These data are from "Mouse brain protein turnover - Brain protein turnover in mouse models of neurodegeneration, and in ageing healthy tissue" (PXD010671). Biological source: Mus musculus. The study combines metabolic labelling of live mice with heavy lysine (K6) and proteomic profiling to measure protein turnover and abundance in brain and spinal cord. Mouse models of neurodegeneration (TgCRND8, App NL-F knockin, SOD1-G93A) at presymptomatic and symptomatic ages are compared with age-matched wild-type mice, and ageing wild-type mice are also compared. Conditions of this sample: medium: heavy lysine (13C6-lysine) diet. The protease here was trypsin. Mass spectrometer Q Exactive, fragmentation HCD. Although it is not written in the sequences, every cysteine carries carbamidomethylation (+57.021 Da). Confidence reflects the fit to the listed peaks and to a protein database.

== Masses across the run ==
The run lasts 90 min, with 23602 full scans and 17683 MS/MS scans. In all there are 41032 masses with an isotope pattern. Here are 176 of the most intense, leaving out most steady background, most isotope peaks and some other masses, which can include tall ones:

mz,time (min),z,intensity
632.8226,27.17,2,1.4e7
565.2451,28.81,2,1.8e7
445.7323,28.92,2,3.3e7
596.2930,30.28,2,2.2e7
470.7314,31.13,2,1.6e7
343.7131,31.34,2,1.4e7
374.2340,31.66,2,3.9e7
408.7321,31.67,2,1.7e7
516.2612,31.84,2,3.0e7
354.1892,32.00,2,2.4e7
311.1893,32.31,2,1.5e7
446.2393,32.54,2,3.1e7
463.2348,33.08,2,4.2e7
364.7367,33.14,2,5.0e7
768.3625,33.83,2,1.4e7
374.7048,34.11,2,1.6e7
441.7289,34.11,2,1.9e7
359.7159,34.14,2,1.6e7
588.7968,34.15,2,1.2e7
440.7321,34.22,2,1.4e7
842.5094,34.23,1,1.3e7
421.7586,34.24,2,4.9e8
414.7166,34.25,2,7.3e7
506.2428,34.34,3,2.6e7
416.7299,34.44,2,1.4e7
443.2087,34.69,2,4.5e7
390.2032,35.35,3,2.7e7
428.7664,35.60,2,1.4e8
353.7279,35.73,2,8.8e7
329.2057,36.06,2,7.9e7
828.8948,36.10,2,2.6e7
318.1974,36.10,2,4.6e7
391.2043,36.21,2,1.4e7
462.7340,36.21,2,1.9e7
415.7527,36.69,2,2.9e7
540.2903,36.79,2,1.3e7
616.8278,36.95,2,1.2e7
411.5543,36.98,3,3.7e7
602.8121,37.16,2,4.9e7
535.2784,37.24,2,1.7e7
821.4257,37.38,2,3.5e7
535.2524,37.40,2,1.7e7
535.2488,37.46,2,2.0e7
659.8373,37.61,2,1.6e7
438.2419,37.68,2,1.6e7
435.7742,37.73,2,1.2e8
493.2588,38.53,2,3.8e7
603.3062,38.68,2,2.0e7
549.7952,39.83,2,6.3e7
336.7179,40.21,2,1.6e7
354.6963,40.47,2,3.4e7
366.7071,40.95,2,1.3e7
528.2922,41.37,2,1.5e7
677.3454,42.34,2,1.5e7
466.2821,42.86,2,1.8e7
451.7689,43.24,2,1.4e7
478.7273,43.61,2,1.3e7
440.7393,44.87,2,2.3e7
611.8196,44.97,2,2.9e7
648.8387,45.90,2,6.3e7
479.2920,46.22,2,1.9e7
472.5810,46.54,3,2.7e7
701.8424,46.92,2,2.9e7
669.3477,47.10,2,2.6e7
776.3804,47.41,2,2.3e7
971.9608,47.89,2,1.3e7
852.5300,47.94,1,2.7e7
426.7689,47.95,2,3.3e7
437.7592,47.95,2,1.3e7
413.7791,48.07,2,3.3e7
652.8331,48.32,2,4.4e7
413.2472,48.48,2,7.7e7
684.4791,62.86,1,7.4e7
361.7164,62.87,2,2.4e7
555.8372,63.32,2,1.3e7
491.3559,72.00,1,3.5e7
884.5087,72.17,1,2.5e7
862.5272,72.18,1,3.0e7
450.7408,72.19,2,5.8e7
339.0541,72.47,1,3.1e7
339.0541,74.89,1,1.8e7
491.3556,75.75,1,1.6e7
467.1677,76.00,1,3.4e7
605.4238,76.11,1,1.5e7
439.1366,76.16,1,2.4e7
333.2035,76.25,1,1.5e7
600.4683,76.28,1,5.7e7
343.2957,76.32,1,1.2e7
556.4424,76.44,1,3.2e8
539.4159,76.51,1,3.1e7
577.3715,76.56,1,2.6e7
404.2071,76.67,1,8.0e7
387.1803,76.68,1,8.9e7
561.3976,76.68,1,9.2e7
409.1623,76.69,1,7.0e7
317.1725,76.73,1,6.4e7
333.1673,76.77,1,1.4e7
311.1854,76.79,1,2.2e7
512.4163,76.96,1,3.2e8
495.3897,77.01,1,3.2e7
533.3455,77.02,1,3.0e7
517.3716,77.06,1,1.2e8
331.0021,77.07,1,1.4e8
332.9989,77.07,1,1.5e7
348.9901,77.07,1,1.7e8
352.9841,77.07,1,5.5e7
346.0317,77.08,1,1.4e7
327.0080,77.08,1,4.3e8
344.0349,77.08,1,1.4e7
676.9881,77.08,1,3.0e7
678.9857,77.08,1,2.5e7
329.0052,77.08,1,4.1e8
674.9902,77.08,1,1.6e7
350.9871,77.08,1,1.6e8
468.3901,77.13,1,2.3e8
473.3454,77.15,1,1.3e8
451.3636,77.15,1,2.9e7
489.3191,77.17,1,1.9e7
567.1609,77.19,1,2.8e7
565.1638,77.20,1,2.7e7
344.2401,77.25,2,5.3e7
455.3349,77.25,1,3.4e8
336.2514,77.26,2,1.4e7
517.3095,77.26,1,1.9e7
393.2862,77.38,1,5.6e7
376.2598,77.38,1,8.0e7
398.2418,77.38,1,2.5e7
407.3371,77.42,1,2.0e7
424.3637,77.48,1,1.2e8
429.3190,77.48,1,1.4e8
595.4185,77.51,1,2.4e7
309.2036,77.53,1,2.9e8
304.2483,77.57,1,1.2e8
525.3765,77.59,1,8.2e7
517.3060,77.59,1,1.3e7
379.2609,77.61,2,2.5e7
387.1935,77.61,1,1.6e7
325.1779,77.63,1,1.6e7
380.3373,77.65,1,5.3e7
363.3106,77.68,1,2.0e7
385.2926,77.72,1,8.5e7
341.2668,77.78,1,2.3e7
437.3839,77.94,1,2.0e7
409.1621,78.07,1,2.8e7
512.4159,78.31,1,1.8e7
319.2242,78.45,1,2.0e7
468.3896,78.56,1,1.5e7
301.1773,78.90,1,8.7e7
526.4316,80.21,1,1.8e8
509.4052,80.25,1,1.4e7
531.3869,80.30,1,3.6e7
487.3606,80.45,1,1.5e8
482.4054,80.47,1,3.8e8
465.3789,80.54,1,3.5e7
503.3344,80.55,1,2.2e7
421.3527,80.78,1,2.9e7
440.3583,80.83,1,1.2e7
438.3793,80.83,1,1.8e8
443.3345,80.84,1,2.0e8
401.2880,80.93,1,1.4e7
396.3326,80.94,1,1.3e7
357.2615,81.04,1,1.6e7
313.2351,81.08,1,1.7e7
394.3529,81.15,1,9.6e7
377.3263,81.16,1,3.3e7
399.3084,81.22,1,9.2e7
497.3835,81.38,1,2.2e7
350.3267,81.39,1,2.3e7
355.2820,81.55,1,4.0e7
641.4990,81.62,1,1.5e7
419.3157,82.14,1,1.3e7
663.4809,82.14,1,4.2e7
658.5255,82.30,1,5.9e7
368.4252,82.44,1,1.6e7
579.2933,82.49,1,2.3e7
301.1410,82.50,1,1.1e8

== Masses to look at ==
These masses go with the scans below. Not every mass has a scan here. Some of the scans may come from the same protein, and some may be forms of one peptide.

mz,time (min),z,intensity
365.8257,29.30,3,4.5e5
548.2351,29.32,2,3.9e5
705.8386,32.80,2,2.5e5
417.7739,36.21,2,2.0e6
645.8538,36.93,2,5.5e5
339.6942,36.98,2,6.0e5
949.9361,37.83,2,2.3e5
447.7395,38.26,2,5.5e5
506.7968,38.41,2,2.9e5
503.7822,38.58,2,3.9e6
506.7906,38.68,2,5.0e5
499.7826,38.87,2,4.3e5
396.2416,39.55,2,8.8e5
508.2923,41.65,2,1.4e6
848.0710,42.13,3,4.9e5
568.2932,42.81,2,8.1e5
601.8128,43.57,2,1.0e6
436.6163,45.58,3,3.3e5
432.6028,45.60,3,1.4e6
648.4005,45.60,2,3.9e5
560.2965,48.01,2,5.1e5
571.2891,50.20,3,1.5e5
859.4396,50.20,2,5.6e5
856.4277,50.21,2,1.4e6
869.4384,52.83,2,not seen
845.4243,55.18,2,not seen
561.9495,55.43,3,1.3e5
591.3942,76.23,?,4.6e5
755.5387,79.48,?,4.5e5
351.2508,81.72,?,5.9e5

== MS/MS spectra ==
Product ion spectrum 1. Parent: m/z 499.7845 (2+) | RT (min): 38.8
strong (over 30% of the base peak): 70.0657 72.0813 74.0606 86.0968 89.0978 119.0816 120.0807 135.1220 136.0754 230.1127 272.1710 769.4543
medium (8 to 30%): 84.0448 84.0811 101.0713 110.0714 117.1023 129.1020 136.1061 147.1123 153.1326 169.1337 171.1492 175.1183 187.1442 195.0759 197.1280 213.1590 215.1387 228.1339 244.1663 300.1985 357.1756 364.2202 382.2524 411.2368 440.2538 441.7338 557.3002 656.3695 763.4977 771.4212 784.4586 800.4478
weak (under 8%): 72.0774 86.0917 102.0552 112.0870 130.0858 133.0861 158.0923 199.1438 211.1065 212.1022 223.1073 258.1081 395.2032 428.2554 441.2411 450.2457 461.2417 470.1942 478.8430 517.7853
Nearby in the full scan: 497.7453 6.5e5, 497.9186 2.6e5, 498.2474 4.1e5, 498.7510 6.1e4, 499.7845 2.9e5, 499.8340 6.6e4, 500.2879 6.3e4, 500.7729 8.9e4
Fragment ions:
ion	m/z
y1 +K(+6)	153.1326
y2 +F	300.1985
y3 +Q	428.2554
y4 +E	557.3002
y5 +V	656.3695
y6 +L	769.4543
b2 +TQ	230.1127
y1-H2O	135.1220
y1-NH3	136.1061
y3-NH3	411.2368
y7-H2O++	440.2538
b2-H2O	212.1022
a1	74.0606
internal VEQ	357.1756
imm V	72.0813
imm E-H2O	84.0448
imm L/I	86.0968
imm Q	101.0713
imm E	102.0552
imm F	120.0807
Peptide call: TQLVEQFK(+6)
Est. probability: 0.99
Protein: SLIT-ROBO Rho GTPase-activating protein 3 (Srgap3, Q812A2)

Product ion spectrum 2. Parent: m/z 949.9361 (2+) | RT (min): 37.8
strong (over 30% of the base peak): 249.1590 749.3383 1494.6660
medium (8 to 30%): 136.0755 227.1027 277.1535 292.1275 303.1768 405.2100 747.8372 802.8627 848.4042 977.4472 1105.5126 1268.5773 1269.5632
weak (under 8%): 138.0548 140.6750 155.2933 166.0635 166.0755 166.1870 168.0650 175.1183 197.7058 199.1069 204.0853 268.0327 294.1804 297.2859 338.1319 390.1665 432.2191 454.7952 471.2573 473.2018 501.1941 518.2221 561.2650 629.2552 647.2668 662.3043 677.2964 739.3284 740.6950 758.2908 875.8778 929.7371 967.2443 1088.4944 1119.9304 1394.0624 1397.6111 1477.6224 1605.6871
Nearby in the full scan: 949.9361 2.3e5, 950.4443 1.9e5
Fragment ions:
ion	m/z
y1 +R	175.1183
y2 +Q	303.1768
y3 +E	432.2191
y4 +E	561.2650
y5 +T	662.3043
y6 +S	749.3383
y7 +V	848.4042
y8 +E	977.4472
y9 +Q	1105.5126
y10 +Y	1268.5773
y11 +E	1397.6111
y12 +P	1494.6660
y12++	747.8372
b2 +LY	277.1535
b3 +Q	405.2100
y12-NH3	1477.6224
y12-NH3++	739.3284
y13-NH3	1605.6871
y13-H2O++	802.8627
a2	249.1590
internal PE-CO	199.1069
internal PE	227.1027
internal YQ	292.1275
internal PEY	390.1665
internal YQPE	518.2221
internal PEYQE	647.2668
imm Y	136.0755
Peptide call: LYQPEYQEVSTEEQR
Est. probability: 0.99
Protein: Hypoxia up-regulated protein 1 (Hyou1, Q9JKR6)

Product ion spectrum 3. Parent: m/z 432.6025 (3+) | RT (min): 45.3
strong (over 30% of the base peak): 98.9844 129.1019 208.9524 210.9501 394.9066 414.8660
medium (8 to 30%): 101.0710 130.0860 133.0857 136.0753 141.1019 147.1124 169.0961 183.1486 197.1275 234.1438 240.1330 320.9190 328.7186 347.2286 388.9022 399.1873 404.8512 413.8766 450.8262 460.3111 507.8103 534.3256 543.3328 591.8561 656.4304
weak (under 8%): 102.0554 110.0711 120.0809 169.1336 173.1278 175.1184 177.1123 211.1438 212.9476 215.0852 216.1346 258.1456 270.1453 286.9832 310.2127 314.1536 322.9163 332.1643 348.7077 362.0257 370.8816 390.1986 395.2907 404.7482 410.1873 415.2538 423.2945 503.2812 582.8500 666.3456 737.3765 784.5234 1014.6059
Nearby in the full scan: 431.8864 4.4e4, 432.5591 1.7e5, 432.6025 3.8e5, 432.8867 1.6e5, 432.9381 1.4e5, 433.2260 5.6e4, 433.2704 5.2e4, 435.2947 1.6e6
Fragment ions:
ion	m/z
y1 +K	147.1124
y2 +S	234.1438
y3 +L	347.2286
y4 +L	460.3111
y6 +PV	656.4304
y6++	328.7186
y7 +K	784.5234
y9 +TE	1014.6059
y9++	507.8103
y10++ +A	543.3328
y11++ +P	591.8561
y11+++	394.9066
b2 +LP	211.1438
y1-H2O	129.1019
y1-NH3	130.0860
y2-H2O	216.1346
y10-H2O++	534.3256
y11-H2O++	582.8500
a2	183.1486
internal PAT	270.1453
internal PVL	310.2127
internal PATE	399.1873
internal PVLL	423.2945
imm E	102.0554
Peptide call: LPATEKPVLLSK
Est. probability: 0.99
Protein: Hypoxia up-regulated protein 1 (Hyou1, Q9JKR6)

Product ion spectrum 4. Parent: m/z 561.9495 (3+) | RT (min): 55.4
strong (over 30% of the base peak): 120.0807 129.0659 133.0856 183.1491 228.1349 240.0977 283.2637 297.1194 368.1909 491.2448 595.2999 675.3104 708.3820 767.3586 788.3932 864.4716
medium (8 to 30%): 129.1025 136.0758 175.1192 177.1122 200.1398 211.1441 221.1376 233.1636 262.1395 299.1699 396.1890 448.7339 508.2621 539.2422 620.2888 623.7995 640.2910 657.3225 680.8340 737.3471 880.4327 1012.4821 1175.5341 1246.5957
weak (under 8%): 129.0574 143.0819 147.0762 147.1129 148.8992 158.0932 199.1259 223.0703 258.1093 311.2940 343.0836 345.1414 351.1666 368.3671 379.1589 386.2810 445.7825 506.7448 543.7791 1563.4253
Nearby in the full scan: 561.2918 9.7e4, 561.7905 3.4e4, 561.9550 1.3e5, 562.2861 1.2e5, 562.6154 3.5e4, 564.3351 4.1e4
Fragment ions:
ion	m/z
y1 +K	147.1129
y2 +D	262.1395
y4 +TQ	491.2448
y5 +E	620.2888
y6 +F	767.3586
y7 +I	880.4327
b2 +AA	143.0819
b7	657.3225
y1-H2O	129.1025
b3-NH3	240.0977
b7-NH3	640.2910
internal TQD	345.1414
imm F	120.0807
Peptide call: AANSLEAFIFETQDK
Est. probability: 0.99
Protein: Hypoxia up-regulated protein 1 (Hyou1, Q9JKR6)

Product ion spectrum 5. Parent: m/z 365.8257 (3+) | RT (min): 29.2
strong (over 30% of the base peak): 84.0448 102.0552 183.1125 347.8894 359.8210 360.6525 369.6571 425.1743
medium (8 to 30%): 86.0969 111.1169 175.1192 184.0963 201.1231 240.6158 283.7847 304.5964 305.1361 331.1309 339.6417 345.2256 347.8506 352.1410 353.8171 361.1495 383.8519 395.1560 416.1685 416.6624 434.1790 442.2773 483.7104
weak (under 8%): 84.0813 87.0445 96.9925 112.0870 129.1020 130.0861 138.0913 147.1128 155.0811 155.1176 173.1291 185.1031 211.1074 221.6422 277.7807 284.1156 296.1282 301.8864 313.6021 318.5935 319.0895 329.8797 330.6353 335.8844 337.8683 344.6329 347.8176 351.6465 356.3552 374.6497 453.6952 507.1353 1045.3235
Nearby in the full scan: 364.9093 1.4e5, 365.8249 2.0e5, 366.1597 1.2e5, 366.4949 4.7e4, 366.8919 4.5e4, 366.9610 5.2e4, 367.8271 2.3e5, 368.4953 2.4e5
Fragment ions:
ion	m/z
y1 +R	175.1192
y3 +GL	345.2256
y4 +P	442.2773
y4++	221.6422
y5++ +E(ca)	305.1361
y6++ +E	369.6571
y7++ +E	434.1790
y8++ +V	483.7104
y5-H2O++	296.1282
y6-H2O++	360.6525
y6-NH3++	361.1495
y7-H2O++	425.1743
b2-H2O	211.1074
a1	102.0552
a2	201.1231
p-H2O+++	359.8210
internal PG	155.0811
imm E-H2O	84.0448
imm L/I	86.0969
imm R-NH3	112.0870
Peptide call: EVEEEPGLR plus a calcium ion in place of two protons (+37.947 Da), site not determined
Est. probability: 0.90
Protein: Hypoxia up-regulated protein 1 (Hyou1, Q9JKR6)

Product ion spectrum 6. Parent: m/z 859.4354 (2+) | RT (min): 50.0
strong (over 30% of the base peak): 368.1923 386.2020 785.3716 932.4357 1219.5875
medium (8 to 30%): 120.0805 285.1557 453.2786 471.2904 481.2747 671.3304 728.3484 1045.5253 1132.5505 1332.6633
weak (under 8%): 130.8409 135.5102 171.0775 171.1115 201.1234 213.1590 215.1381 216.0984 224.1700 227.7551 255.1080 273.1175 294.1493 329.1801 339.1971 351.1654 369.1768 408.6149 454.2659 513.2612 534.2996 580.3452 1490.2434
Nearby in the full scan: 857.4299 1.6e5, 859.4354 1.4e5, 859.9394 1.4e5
Fragment ions:
ion	m/z
y2 +AK(+6)	224.1700
y3 +D	339.1971
y5 +SS	513.2612
y7 +GT	671.3304
y8 +G	728.3484
y9 +G	785.3716
y10 +F	932.4357
y11 +L	1045.5253
y12 +S	1132.5505
y13 +S	1219.5875
y14 +I	1332.6633
b2 +LG	171.1115
b3 +N	285.1557
b4 +T	386.2020
b4-H2O	368.1923
b4-NH3	369.1768
b5-H2O	481.2747
internal IS	201.1234
internal TI	215.1381
internal NT	216.0984
internal GNT-H2O	255.1080
internal GNT	273.1175
internal NTI	329.1801
imm F	120.0805
Peptide call: LGNTISSLFGGGTSSDAK(+6)
Est. probability: 0.99
Protein: Hypoxia up-regulated protein 1 (Hyou1, Q9JKR6)

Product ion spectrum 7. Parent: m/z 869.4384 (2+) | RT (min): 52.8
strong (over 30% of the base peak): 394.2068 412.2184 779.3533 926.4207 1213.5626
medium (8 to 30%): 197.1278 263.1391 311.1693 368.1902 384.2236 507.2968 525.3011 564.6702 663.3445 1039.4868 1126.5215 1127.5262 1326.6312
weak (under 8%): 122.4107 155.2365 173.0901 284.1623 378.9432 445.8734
Fragment ions:
ion	m/z
y9	779.3533
y10 +F	926.4207
y11 +L	1039.4868
y12 +S	1126.5215
y13 +S	1213.5626
y14 +I	1326.6312
b2 +(+26)-LG	197.1278
b3 +N	311.1693
b4 +T	412.2184
b5 +I	525.3011
b4-H2O	394.2068
b5-H2O	507.2968
a4	384.2236
Peptide call: (+26)-LGNTISSLFGGGTSSDAK
Est. probability: 0.40
Protein: Hypoxia up-regulated protein 1 (Hyou1, Q9JKR6), if the peptide is right

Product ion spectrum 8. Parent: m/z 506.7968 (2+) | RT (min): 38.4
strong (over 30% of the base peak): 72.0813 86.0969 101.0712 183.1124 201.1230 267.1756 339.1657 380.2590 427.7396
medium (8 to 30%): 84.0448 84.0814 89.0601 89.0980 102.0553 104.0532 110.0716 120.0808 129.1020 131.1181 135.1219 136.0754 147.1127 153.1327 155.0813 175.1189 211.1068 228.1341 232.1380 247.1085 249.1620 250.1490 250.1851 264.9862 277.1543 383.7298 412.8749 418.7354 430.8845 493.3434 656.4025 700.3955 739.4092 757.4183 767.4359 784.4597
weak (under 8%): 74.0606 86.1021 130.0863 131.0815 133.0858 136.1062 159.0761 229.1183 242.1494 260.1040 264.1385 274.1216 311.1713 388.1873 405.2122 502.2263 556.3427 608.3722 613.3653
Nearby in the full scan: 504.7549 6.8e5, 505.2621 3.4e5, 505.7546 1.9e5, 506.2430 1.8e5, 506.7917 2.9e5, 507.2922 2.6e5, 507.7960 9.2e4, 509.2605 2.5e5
Fragment ions:
ion	m/z
y1 +K(+6)	153.1327
y2 +N	267.1756
y3 +L	380.2590
y4 +L	493.3434
y5 +Y	656.4025
y6 +Q	784.4597
b2 +EV	229.1183
y1-H2O	135.1219
y1-NH3	136.1062
y2-NH3	250.1490
y6-NH3	767.4359
b2-H2O	211.1068
b3-H2O	339.1657
b4-H2O	502.2263
a1	102.0553
a2	201.1230
internal VQ	228.1341
internal YL	277.1543
internal QYL	405.2122
imm V	72.0813
imm E-H2O	84.0448
imm L/I	86.0969
imm Q	101.0712
imm Y	136.0754
Peptide call: EVQYLLNK(+6)
Est. probability: 0.99
Protein: Hypoxia up-regulated protein 1 (Hyou1, Q9JKR6)

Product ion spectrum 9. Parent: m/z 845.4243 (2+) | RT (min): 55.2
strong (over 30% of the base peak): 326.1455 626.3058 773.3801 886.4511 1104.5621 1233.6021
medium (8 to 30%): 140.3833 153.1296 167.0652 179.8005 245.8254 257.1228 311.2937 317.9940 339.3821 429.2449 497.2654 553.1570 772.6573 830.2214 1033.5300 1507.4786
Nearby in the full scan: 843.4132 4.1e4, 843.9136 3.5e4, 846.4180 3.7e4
Relative to scan 4, the neutral mass is about 6.01 Da heavier. Shifted by that mass: scan 4's y5 to 626.3058, y6 to 773.3801, y7 to 886.4511.
Fragment ions:
ion	m/z
y4	497.2654
y5 +E	626.3058
y6 +F	773.3801
y7 +I	886.4511
y8 +F	1033.5300
y9 +A	1104.5621
y10 +E	1233.6021
b3 +AAN	257.1228
b4-H2O	326.1455
Peptide call: AANSLEAFIFETQDK(+6)
Est. probability: 0.99
Protein: Hypoxia up-regulated protein 1 (Hyou1, Q9JKR6)

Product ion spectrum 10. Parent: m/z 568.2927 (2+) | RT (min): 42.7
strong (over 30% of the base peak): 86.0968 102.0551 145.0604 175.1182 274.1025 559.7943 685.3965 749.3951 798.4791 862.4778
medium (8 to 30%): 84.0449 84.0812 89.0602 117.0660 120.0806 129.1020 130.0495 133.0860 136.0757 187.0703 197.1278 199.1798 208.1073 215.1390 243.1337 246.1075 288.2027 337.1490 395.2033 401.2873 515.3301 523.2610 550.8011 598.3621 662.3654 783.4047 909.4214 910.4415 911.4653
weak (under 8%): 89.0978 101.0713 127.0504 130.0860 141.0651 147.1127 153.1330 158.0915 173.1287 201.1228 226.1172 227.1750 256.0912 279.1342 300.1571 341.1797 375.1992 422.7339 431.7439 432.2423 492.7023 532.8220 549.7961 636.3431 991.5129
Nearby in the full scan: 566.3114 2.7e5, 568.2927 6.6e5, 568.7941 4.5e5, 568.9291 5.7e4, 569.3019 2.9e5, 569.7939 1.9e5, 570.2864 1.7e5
Fragment ions:
ion	m/z
y1 +R	175.1182
y2 +L	288.2027
y3 +L	401.2873
y4 +N	515.3301
y5 +M(ox)	662.3654
y6 +S	749.3951
y6++	375.1992
y7 +L	862.4778
y7++	431.7439
y8 +E	991.5129
b2 +SG	145.0604
b3 +E	274.1025
y1-NH3	158.0915
y5-CH4SO	598.3621
y6-CH4SO	685.3965
y7-CH4SO	798.4791
y7-H2O++	422.7339
b2-H2O	127.0504
b3-H2O	256.0912
a2	117.0660
a3	246.1075
internal LS-CO	173.1287
internal GE	187.0703
internal LL-CO	199.1798
internal LS	201.1228
internal EL-CO	215.1390
internal LL	227.1750
internal EL	243.1337
internal GEL	300.1571
imm E-H2O	84.0449
imm L/I	86.0968
imm E	102.0551
y7++ M+1	432.2423
Peptide call: SGELSM(ox)NLLR
Est. probability: 0.99
Protein: SLIT-ROBO Rho GTPase-activating protein 3 (Srgap3, Q812A2)
Likely interfering peptide: QPQFIQGYR (2+, m/z 568.79): b2 226.1172, y3 395.2033, y4 523.2610, y5 636.3431, y7 911.4653

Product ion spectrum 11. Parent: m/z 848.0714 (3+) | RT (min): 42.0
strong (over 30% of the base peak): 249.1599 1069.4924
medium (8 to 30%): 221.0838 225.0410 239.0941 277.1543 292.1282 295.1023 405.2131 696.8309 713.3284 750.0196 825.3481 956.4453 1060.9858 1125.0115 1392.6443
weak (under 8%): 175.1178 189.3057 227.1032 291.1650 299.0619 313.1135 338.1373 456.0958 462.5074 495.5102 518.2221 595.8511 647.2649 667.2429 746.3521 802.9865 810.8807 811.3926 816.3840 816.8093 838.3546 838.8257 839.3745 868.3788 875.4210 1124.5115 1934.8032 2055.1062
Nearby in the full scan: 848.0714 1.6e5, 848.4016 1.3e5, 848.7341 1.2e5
Compared with scan 2, the neutral mass is about 643.33 Da heavier. Shared peaks include scan 2's b2 and b3. Moved by the same mass, divided by the ion's charge: scan 2's y6 to 1392.6443 (y12 here), y12++ to 1069.4924 (y18++ here).
Fragment ions:
ion	m/z
y3 +SGK	291.1650
y12	1392.6443
y12++	696.8309
y14++ +EV	810.8807
y16++ +YQ	956.4453
y18++ +PE	1069.4924
y18+++	713.3284
b2 +LY	277.1543
b3 +Q	405.2131
y19-H2O++	1124.5115
y19-NH3++	1125.0115
a2	249.1599
internal PE	227.1032
internal YQ	292.1282
internal YQPE	518.2221
internal PEYQE	647.2649
Peptide call: LYQPEYQEVSTEEQREEISGK
Est. probability: 0.90
Protein: Hypoxia up-regulated protein 1 (Hyou1, Q9JKR6)

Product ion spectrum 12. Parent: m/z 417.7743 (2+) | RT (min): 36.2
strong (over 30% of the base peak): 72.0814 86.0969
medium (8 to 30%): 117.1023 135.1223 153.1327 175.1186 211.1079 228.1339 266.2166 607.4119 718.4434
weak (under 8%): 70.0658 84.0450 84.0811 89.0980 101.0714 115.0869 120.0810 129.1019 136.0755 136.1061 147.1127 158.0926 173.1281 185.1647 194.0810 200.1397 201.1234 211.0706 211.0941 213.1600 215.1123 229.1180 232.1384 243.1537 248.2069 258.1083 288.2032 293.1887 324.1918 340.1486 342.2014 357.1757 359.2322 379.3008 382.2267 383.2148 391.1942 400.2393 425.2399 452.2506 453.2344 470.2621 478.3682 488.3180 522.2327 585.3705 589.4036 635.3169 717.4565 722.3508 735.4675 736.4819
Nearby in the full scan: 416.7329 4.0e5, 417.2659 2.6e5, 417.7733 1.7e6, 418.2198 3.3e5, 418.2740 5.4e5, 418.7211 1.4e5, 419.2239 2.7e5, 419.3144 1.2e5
Fragment ions:
ion	m/z
y1 +K(+6)	153.1327
y2 +L	266.2166
y3 +L	379.3008
y4 +V	478.3682
y5 +E	607.4119
y6 +Q	735.4675
b2 +VQ	228.1339
b3 +E	357.1757
y1-H2O	135.1223
y1-NH3	136.1061
y2-H2O	248.2069
y5-H2O	589.4036
y6-H2O	717.4565
y6-NH3	718.4434
y6-H2O++	359.2322
b2-NH3	211.1079
b3-NH3	340.1486
a2	200.1397
internal VL-CO	185.1647
internal EV-CO	201.1234
internal VL	213.1600
internal EV	229.1180
internal QE	258.1083
internal EVL-H2O	324.1918
internal EVL	342.2014
internal QEVL	470.2621
imm V	72.0814
imm E-H2O	84.0450
imm L/I	86.0969
imm Q	101.0714
Peptide call: VQEVLLK(+6)
Est. probability: 0.99
Protein: Hypoxia up-regulated protein 1 (Hyou1, Q9JKR6)

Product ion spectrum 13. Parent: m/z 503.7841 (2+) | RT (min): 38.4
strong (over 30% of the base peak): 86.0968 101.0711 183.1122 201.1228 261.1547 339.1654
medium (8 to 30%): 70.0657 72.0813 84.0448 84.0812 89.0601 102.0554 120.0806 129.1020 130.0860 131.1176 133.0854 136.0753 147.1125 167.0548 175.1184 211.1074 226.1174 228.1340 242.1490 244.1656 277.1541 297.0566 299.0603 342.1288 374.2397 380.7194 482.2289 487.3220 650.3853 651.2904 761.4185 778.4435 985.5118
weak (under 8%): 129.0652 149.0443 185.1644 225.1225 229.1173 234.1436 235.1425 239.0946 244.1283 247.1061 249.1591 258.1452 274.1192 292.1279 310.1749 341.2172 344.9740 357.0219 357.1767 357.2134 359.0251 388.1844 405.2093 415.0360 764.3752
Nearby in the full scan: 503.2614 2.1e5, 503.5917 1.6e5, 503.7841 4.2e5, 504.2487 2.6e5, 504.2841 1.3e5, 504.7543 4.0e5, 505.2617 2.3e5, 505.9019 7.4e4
Against scan 8, the neutral mass is about 6.03 Da lighter. The peaks in common include scan 8's b2. Moved by the same mass: that scan's y1 to 147.1125, y2 to 261.1547, y3 to 374.2397, y4 to 487.3220, y5 to 650.3853.
Fragment ions:
ion	m/z
y1 +K	147.1125
y2 +N	261.1547
y3 +L	374.2397
y4 +L	487.3220
y4++	244.1656
y5 +Y	650.3853
y6 +Q	778.4435
b2 +EV	229.1173
b3 +Q	357.1767
y1-H2O	129.1020
y1-NH3	130.0860
y2-NH3	244.1283
y3-NH3	357.2134
y6-NH3	761.4185
b2-H2O	211.1074
b3-H2O	339.1654
a1	102.0554
a2	201.1228
internal VQ	228.1340
internal YL-CO	249.1591
internal YL	277.1541
internal QY	292.1279
internal LLN	341.2172
internal QYL	405.2093
imm V	72.0813
imm E-H2O	84.0448
imm K-NH3	84.0812
imm L/I	86.0968
imm Q	101.0711
imm Y	136.0753
Peptide call: EVQYLLNK
Est. probability: 0.99
Protein: Hypoxia up-regulated protein 1 (Hyou1, Q9JKR6)

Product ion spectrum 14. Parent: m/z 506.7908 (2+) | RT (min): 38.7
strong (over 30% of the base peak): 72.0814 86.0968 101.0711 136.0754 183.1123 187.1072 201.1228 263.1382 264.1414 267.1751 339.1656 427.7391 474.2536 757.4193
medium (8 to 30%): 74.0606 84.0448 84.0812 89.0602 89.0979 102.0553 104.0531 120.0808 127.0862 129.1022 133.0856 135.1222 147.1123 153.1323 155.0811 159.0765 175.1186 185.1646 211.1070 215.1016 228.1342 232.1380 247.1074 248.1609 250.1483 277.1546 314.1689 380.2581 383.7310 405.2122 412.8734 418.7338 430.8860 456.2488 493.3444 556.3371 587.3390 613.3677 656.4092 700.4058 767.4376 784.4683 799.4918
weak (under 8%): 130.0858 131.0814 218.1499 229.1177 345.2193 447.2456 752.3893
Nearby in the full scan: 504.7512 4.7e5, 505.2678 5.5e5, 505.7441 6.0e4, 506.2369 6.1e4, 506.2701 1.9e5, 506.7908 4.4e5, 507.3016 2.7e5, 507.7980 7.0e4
The same precursor as scan 8 and at about the same time. Recurring here: that scan's b2, y1, y2, y3, y4, y5 and y6.
Fragment ions:
ion	m/z
y1 +K(+6)	153.1323
y2 +N	267.1751
y3 +L	380.2581
y4 +L	493.3444
y5 +Y	656.4092
y6 +Q	784.4683
b2 +EV	229.1177
y1-H2O	135.1222
y2-NH3	250.1483
y6-NH3	767.4376
b2-H2O	211.1070
b3-H2O	339.1656
a1	102.0553
a2	201.1228
internal QYL	405.2122
imm V	72.0814
imm E-H2O	84.0448
imm L/I	86.0968
imm Q	101.0711
imm Y	136.0754
Peptide call: EVQYLLNK(+6)
Est. probability: 0.99
Protein: Hypoxia up-regulated protein 1 (Hyou1, Q9JKR6)

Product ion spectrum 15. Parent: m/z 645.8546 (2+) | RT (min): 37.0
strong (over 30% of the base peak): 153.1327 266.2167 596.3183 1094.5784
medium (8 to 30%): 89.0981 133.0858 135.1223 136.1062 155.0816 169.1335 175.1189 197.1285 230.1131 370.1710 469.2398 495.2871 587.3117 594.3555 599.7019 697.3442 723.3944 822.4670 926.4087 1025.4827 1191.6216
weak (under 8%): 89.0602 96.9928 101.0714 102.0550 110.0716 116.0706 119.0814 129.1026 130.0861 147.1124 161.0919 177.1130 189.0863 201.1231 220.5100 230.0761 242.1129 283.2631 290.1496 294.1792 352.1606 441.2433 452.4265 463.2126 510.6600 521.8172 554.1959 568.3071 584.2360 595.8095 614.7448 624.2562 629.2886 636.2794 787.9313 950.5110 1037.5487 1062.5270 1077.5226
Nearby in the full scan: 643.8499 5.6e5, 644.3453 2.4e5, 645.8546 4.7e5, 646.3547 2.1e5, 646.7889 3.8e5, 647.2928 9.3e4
Fragment ions:
ion	m/z
y1 +K(+6)	153.1327
y2 +I	266.2167
y4 +ND	495.2871
y5 +V	594.3555
y6 +E	723.3944
y7 +V	822.4670
y8 +Q	950.5110
y9 +S	1037.5487
y10 +G	1094.5784
y11 +P	1191.6216
y11++	596.3183
b2 +VP	197.1285
b5 +GSQ	469.2398
b6 +V	568.3071
b7 +E	697.3442
b10 +VND	1025.4827
y1-H2O	135.1223
y1-NH3	136.1062
y11-H2O++	587.3117
a2	169.1335
a5	441.2433
internal PG	155.0816
internal ND	230.0761
internal PGS	242.1129
internal PGSQ	370.1710
imm Q	101.0714
imm E	102.0550
Peptide call: VPGSQVEVNDIK(+6)
Est. probability: 0.99
Protein: SLIT-ROBO Rho GTPase-activating protein 3 (Srgap3, Q812A2)

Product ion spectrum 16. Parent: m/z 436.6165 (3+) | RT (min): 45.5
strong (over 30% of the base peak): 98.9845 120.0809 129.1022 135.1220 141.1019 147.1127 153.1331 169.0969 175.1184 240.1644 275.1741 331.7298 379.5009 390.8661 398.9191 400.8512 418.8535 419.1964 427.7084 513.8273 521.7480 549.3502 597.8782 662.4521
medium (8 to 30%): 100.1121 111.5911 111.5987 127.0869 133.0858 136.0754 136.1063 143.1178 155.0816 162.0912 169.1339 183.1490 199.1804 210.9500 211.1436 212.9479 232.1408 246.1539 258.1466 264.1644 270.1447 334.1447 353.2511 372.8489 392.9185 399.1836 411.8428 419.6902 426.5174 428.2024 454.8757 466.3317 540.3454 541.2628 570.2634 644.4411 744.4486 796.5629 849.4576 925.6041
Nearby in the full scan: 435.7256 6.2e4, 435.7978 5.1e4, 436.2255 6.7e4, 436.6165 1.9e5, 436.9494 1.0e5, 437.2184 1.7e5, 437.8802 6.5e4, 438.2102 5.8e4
Compared with scan 3, the neutral mass is about 12.04 Da heavier. The peaks in common include that scan's b2. Shifted by that mass, divided by the ion's charge: that scan's y7 to 796.5629, y9++ to 513.8273, y10++ to 549.3502, y11++ to 597.8782, y11+++ to 398.9191.
Fragment ions:
ion	m/z
y1 +K(+6)	153.1331
y2 +S	240.1644
y3 +L	353.2511
y4 +L	466.3317
y6 +PV	662.4521
y6++	331.7298
y7 +K(+6)	796.5629
y8 +E	925.6041
y9++ +T	513.8273
y10++ +A	549.3502
y11++ +P	597.8782
y11+++	398.9191
b2 +LP	211.1436
y1-H2O	135.1220
y1-NH3	136.1063
y6-H2O	644.4411
y10-H2O++	540.3454
a2	183.1490
internal PAT	270.1447
internal PATE	399.1836
Peptide call: LPATEK(+6)PVLLSK(+6)
Est. probability: 0.99
Protein: Hypoxia up-regulated protein 1 (Hyou1, Q9JKR6)

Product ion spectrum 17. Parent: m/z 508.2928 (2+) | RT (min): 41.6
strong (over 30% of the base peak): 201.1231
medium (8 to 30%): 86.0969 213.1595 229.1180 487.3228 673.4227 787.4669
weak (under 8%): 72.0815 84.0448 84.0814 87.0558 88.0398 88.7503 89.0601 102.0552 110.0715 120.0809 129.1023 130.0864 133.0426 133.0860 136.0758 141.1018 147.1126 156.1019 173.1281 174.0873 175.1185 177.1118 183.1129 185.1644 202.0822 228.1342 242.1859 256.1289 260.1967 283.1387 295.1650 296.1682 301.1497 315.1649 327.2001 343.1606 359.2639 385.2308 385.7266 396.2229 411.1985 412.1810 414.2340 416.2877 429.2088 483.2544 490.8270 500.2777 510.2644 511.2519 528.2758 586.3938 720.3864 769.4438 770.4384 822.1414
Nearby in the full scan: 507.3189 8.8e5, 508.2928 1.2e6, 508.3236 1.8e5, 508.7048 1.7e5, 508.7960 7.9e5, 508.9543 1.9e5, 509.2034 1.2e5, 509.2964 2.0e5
Fragment ions:
ion	m/z
y1 +K	147.1126
y2 +L	260.1967
y3 +V	359.2639
y4 +G	416.2877
y5 +A	487.3228
y6 +V	586.3938
y7 +S	673.4227
y8 +N	787.4669
b2 +DI	229.1180
b3 +N	343.1606
y1-H2O	129.1023
y1-NH3	130.0864
y2-H2O	242.1859
y8-NH3	770.4384
y8-H2O++	385.2308
y8-NH3++	385.7266
b4-H2O	412.1810
b5-H2O	511.2519
a1	88.0398
a2	201.1231
a3	315.1649
internal NS-CO	174.0873
internal VL-CO	185.1644
internal NS	202.0822
internal VL	213.1595
internal IN	228.1342
internal NSV-H2O	283.1387
internal NSV	301.1497
internal VAGV	327.2001
internal INSV	414.2340
imm V	72.0815
imm K-NH3	84.0814
imm L/I	86.0969
imm N	87.0558
Peptide call: DINSVAGVLK
Est. probability: 0.99
Protein: SLIT-ROBO Rho GTPase-activating protein 3 (Srgap3, Q812A2) (or a close relative)

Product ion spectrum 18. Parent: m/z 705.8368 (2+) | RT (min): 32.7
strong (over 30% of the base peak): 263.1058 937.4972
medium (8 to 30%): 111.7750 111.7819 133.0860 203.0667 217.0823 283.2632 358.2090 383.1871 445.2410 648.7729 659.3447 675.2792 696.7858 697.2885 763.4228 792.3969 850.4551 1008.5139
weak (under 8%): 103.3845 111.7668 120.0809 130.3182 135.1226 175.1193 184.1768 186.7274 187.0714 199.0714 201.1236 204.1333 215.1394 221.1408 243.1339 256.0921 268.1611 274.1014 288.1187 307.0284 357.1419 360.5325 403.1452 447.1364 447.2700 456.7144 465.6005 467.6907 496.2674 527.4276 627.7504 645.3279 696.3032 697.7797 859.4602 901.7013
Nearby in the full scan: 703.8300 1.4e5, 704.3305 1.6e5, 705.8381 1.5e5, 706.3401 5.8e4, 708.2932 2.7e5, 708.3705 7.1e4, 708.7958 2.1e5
Fragment ions:
ion	m/z
y2 +DK(+6)	268.1611
y3 +D	383.1871
y4 +L	496.2674
y7 +GPL	763.4228
y8 +S	850.4551
y9 +S	937.4972
y10 +A	1008.5139
b2 +AD	187.0714
b3 +S	274.1014
b4 +E	403.1452
y1-H2O	135.1226
b3-H2O	256.0921
internal SEA	288.1187
Peptide call: ADSEASSGPLLDDK(+6)
Est. probability: 0.99
Protein: SLIT-ROBO Rho GTPase-activating protein 3 (Srgap3, Q812A2)

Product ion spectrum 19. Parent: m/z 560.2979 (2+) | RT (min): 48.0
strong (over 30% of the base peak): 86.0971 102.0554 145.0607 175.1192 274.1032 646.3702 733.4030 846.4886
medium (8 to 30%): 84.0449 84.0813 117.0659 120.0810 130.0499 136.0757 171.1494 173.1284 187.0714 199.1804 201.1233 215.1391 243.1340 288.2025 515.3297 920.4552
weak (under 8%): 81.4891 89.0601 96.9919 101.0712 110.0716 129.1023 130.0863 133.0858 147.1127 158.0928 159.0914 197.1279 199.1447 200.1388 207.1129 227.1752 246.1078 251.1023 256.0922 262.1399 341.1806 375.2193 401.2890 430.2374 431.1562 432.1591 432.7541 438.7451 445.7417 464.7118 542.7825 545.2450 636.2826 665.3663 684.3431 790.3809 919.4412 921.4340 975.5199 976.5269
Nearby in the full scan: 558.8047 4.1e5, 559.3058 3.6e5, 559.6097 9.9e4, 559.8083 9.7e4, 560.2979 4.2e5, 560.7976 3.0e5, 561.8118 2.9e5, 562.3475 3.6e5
Compared with scan 10, this peptide measures about 15.99 Da lighter. Shared peaks include that scan's b2, b3, y1, y2, y3 and y4. Shifted by that mass: scan 10's y5 to 646.3702, y6 to 733.4030, y7 to 846.4886, y8 to 975.5199.
Fragment ions:
ion	m/z
y1 +R	175.1192
y2 +L	288.2025
y3 +L	401.2890
y4 +N	515.3297
y5 +M	646.3702
y6 +S	733.4030
y7 +L	846.4886
y8 +E	975.5199
b2 +SG	145.0607
b3 +E	274.1032
y1-NH3	158.0928
b3-H2O	256.0922
a2	117.0659
a3	246.1078
internal LS-CO	173.1284
internal GE	187.0714
internal LL-CO	199.1804
internal LS	201.1233
internal EL-CO	215.1391
internal LL	227.1752
internal EL	243.1340
imm E-H2O	84.0449
imm L/I	86.0971
imm E	102.0554
y8 M+1	976.5269
Peptide call: SGELSMNLLR
Est. probability: 0.99
Protein: SLIT-ROBO Rho GTPase-activating protein 3 (Srgap3, Q812A2)

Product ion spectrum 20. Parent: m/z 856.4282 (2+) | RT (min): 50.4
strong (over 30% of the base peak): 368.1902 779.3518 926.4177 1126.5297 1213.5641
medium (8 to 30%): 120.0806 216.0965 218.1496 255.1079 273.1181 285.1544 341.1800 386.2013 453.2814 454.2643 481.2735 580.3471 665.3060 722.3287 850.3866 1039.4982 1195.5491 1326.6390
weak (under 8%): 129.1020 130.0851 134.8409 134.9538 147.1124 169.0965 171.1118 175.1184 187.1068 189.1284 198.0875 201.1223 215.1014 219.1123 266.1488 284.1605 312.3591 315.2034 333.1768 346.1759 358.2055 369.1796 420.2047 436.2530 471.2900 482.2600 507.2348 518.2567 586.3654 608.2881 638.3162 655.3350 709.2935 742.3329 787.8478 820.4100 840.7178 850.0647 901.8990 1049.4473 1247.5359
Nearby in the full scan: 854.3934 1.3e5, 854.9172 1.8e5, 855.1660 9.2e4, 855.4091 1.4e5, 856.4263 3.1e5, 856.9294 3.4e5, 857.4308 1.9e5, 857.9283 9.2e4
Relative to scan 6, this peptide measures about 6.01 Da lighter. The peaks in common include that scan's b2, b3 and b4. Shifted by that mass: that scan's y2 to 218.1496, y3 to 333.1768, y5 to 507.2348, y7 to 665.3060, y8 to 722.3287.
Fragment ions:
ion	m/z
y1 +K	147.1124
y2 +A	218.1496
y3 +D	333.1768
y4 +S	420.2047
y5 +S	507.2348
y6 +T	608.2881
y7 +G	665.3060
y8 +G	722.3287
y9 +G	779.3518
y10 +F	926.4177
y11 +L	1039.4982
y12 +S	1126.5297
y13 +S	1213.5641
y14 +I	1326.6390
b2 +LG	171.1118
b3 +N	285.1544
b4 +T	386.2013
y1-H2O	129.1020
y1-NH3	130.0851
y2-NH3	201.1223
y13-H2O	1195.5491
b4-H2O	368.1902
b4-NH3	369.1796
b5-H2O	481.2735
b5-NH3	482.2600
b7-H2O	655.3350
a4	358.2055
internal NT-H2O	198.0875
internal NT	216.0965
internal GNT-H2O	255.1079
internal GNT	273.1181
imm F	120.0806
Peptide call: LGNTISSLFGGGTSSDAK
Est. probability: 0.99
Protein: Hypoxia up-regulated protein 1 (Hyou1, Q9JKR6)

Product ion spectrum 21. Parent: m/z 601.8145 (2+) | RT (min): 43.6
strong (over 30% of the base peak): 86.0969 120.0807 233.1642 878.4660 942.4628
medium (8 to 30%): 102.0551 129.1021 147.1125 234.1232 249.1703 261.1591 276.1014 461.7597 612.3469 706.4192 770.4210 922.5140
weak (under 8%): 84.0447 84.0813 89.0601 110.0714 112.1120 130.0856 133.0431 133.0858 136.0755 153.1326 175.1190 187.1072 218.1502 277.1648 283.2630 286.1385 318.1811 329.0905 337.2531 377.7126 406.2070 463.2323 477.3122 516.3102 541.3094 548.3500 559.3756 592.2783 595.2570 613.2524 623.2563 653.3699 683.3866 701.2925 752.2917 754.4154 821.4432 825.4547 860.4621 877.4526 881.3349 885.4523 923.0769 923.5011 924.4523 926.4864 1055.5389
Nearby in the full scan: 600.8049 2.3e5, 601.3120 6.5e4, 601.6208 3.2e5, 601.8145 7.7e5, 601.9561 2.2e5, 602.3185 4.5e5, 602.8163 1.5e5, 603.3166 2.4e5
Fragment ions:
ion	m/z
y1 +K(+6)	153.1326
y3 +AI	337.2531
y5 +GM(ox)	541.3094
y6 +A	612.3469
y7 +A	683.3866
y8 +S	770.4210
y10 +GD	942.4628
y11 +L	1055.5389
b2 +FL	261.1591
b3 +G	318.1811
y5-CH4SO	477.3122
y6-CH4SO	548.3500
y8-CH4SO	706.4192
y9-CH4SO	821.4432
y10-CH4SO	878.4660
y10-H2O	924.4523
a2	233.1642
internal AGM(ox)	276.1014
internal LGD	286.1385
imm L/I	86.0969
imm F	120.0807
Peptide call: FLGDSAAGM(ox)AIK(+6)
Est. probability: 0.99
Protein: Hypoxia up-regulated protein 1 (Hyou1, Q9JKR6)

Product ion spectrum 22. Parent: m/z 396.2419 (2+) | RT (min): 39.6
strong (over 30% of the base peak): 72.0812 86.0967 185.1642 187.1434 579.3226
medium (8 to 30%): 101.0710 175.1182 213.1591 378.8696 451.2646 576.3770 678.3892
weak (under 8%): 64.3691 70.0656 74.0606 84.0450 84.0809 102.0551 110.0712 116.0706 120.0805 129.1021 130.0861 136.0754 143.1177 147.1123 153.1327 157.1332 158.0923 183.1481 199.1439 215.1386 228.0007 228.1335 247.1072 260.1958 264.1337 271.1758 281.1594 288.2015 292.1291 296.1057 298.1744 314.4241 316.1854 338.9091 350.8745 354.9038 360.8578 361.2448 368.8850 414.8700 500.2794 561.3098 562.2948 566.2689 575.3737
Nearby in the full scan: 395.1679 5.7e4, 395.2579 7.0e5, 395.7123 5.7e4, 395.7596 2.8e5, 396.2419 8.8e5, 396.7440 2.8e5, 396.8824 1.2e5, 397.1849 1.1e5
Fragment ions:
ion	m/z
y1 +K(+6)	153.1327
y5	579.3226
y6 +V	678.3892
b2 +LV	213.1591
y5-H2O	561.3098
y5-NH3	562.2948
y5-H2O++	281.1594
a2	185.1642
imm P	70.0656
imm V	72.0812
imm Q-NH3	84.0450
imm L/I	86.0967
imm Q	101.0710
Peptide call: LVNPQSK(+6)
Est. probability: 0.40
Protein: Microtubule-associated protein 10 (Map10, Q8BJS7), if the peptide is right

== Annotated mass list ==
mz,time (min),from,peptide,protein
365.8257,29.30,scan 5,"EVEEEPGLR and a calcium ion in place of two protons (+37.947 Da), position not fixed by the fragments",Hyou1
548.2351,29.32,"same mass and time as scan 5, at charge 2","EVEEEPGLR and a calcium ion in place of two protons (+37.947 Da), position not fixed by the fragments",Hyou1
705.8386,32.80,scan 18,ADSEASSGPLLDDK(+6),Srgap3
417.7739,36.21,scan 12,VQEVLLK(+6),Hyou1
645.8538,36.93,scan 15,VPGSQVEVNDIK(+6),Srgap3
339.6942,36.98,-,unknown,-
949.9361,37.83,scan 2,LYQPEYQEVSTEEQR,Hyou1
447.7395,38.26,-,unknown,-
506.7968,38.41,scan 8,EVQYLLNK(+6),Hyou1
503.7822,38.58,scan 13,EVQYLLNK,Hyou1
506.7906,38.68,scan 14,EVQYLLNK(+6),Hyou1
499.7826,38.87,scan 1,TQLVEQFK(+6),Srgap3
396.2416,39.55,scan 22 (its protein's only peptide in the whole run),LVNPQSK(+6) (only a guess),"Map10, if the peptide is right (rests on one peptide)"
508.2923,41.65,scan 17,DINSVAGVLK,Srgap3 (or a close relative)
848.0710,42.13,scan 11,LYQPEYQEVSTEEQREEISGK,Hyou1
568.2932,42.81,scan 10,SGELSM(ox)NLLR,Srgap3
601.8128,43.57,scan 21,FLGDSAAGM(ox)AIK(+6),Hyou1
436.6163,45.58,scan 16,LPATEK(+6)PVLLSK(+6),Hyou1
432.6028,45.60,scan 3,LPATEKPVLLSK,Hyou1
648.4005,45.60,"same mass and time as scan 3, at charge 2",LPATEKPVLLSK,Hyou1
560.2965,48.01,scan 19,SGELSMNLLR,Srgap3
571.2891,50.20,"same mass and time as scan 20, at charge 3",LGNTISSLFGGGTSSDAK,Hyou1
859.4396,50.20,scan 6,LGNTISSLFGGGTSSDAK(+6),Hyou1
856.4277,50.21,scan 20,LGNTISSLFGGGTSSDAK,Hyou1
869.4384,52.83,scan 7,(+26)-LGNTISSLFGGGTSSDAK (only a guess),"Hyou1, if the peptide is right"
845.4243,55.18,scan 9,AANSLEAFIFETQDK(+6),Hyou1
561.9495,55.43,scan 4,AANSLEAFIFETQDK,Hyou1
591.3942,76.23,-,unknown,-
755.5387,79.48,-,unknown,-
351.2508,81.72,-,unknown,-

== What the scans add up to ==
- Scans 1, 10, 15, 17, 18 and 19: 5 peptides of SLIT-ROBO Rho GTPase-activating protein 3 (Srgap3, Q812A2). These scans cover residues 26-33, 195-204, 543-554, 572-581 and 815-828 of its 1099 residues. 1 of the peptides could also come from a close relative.
- Scans 2, 3, 4, 5, 6, 8, 9, 11, 12, 13, 14, 16, 20 and 21: 9 peptides of Hypoxia up-regulated protein 1 (Hyou1, Q9JKR6). These scans cover residues 80-91, 392-398, 452-460, 577-594, 739-774, 878-889 and 901-908 of its 999 residues. Scan 7 may belong here too.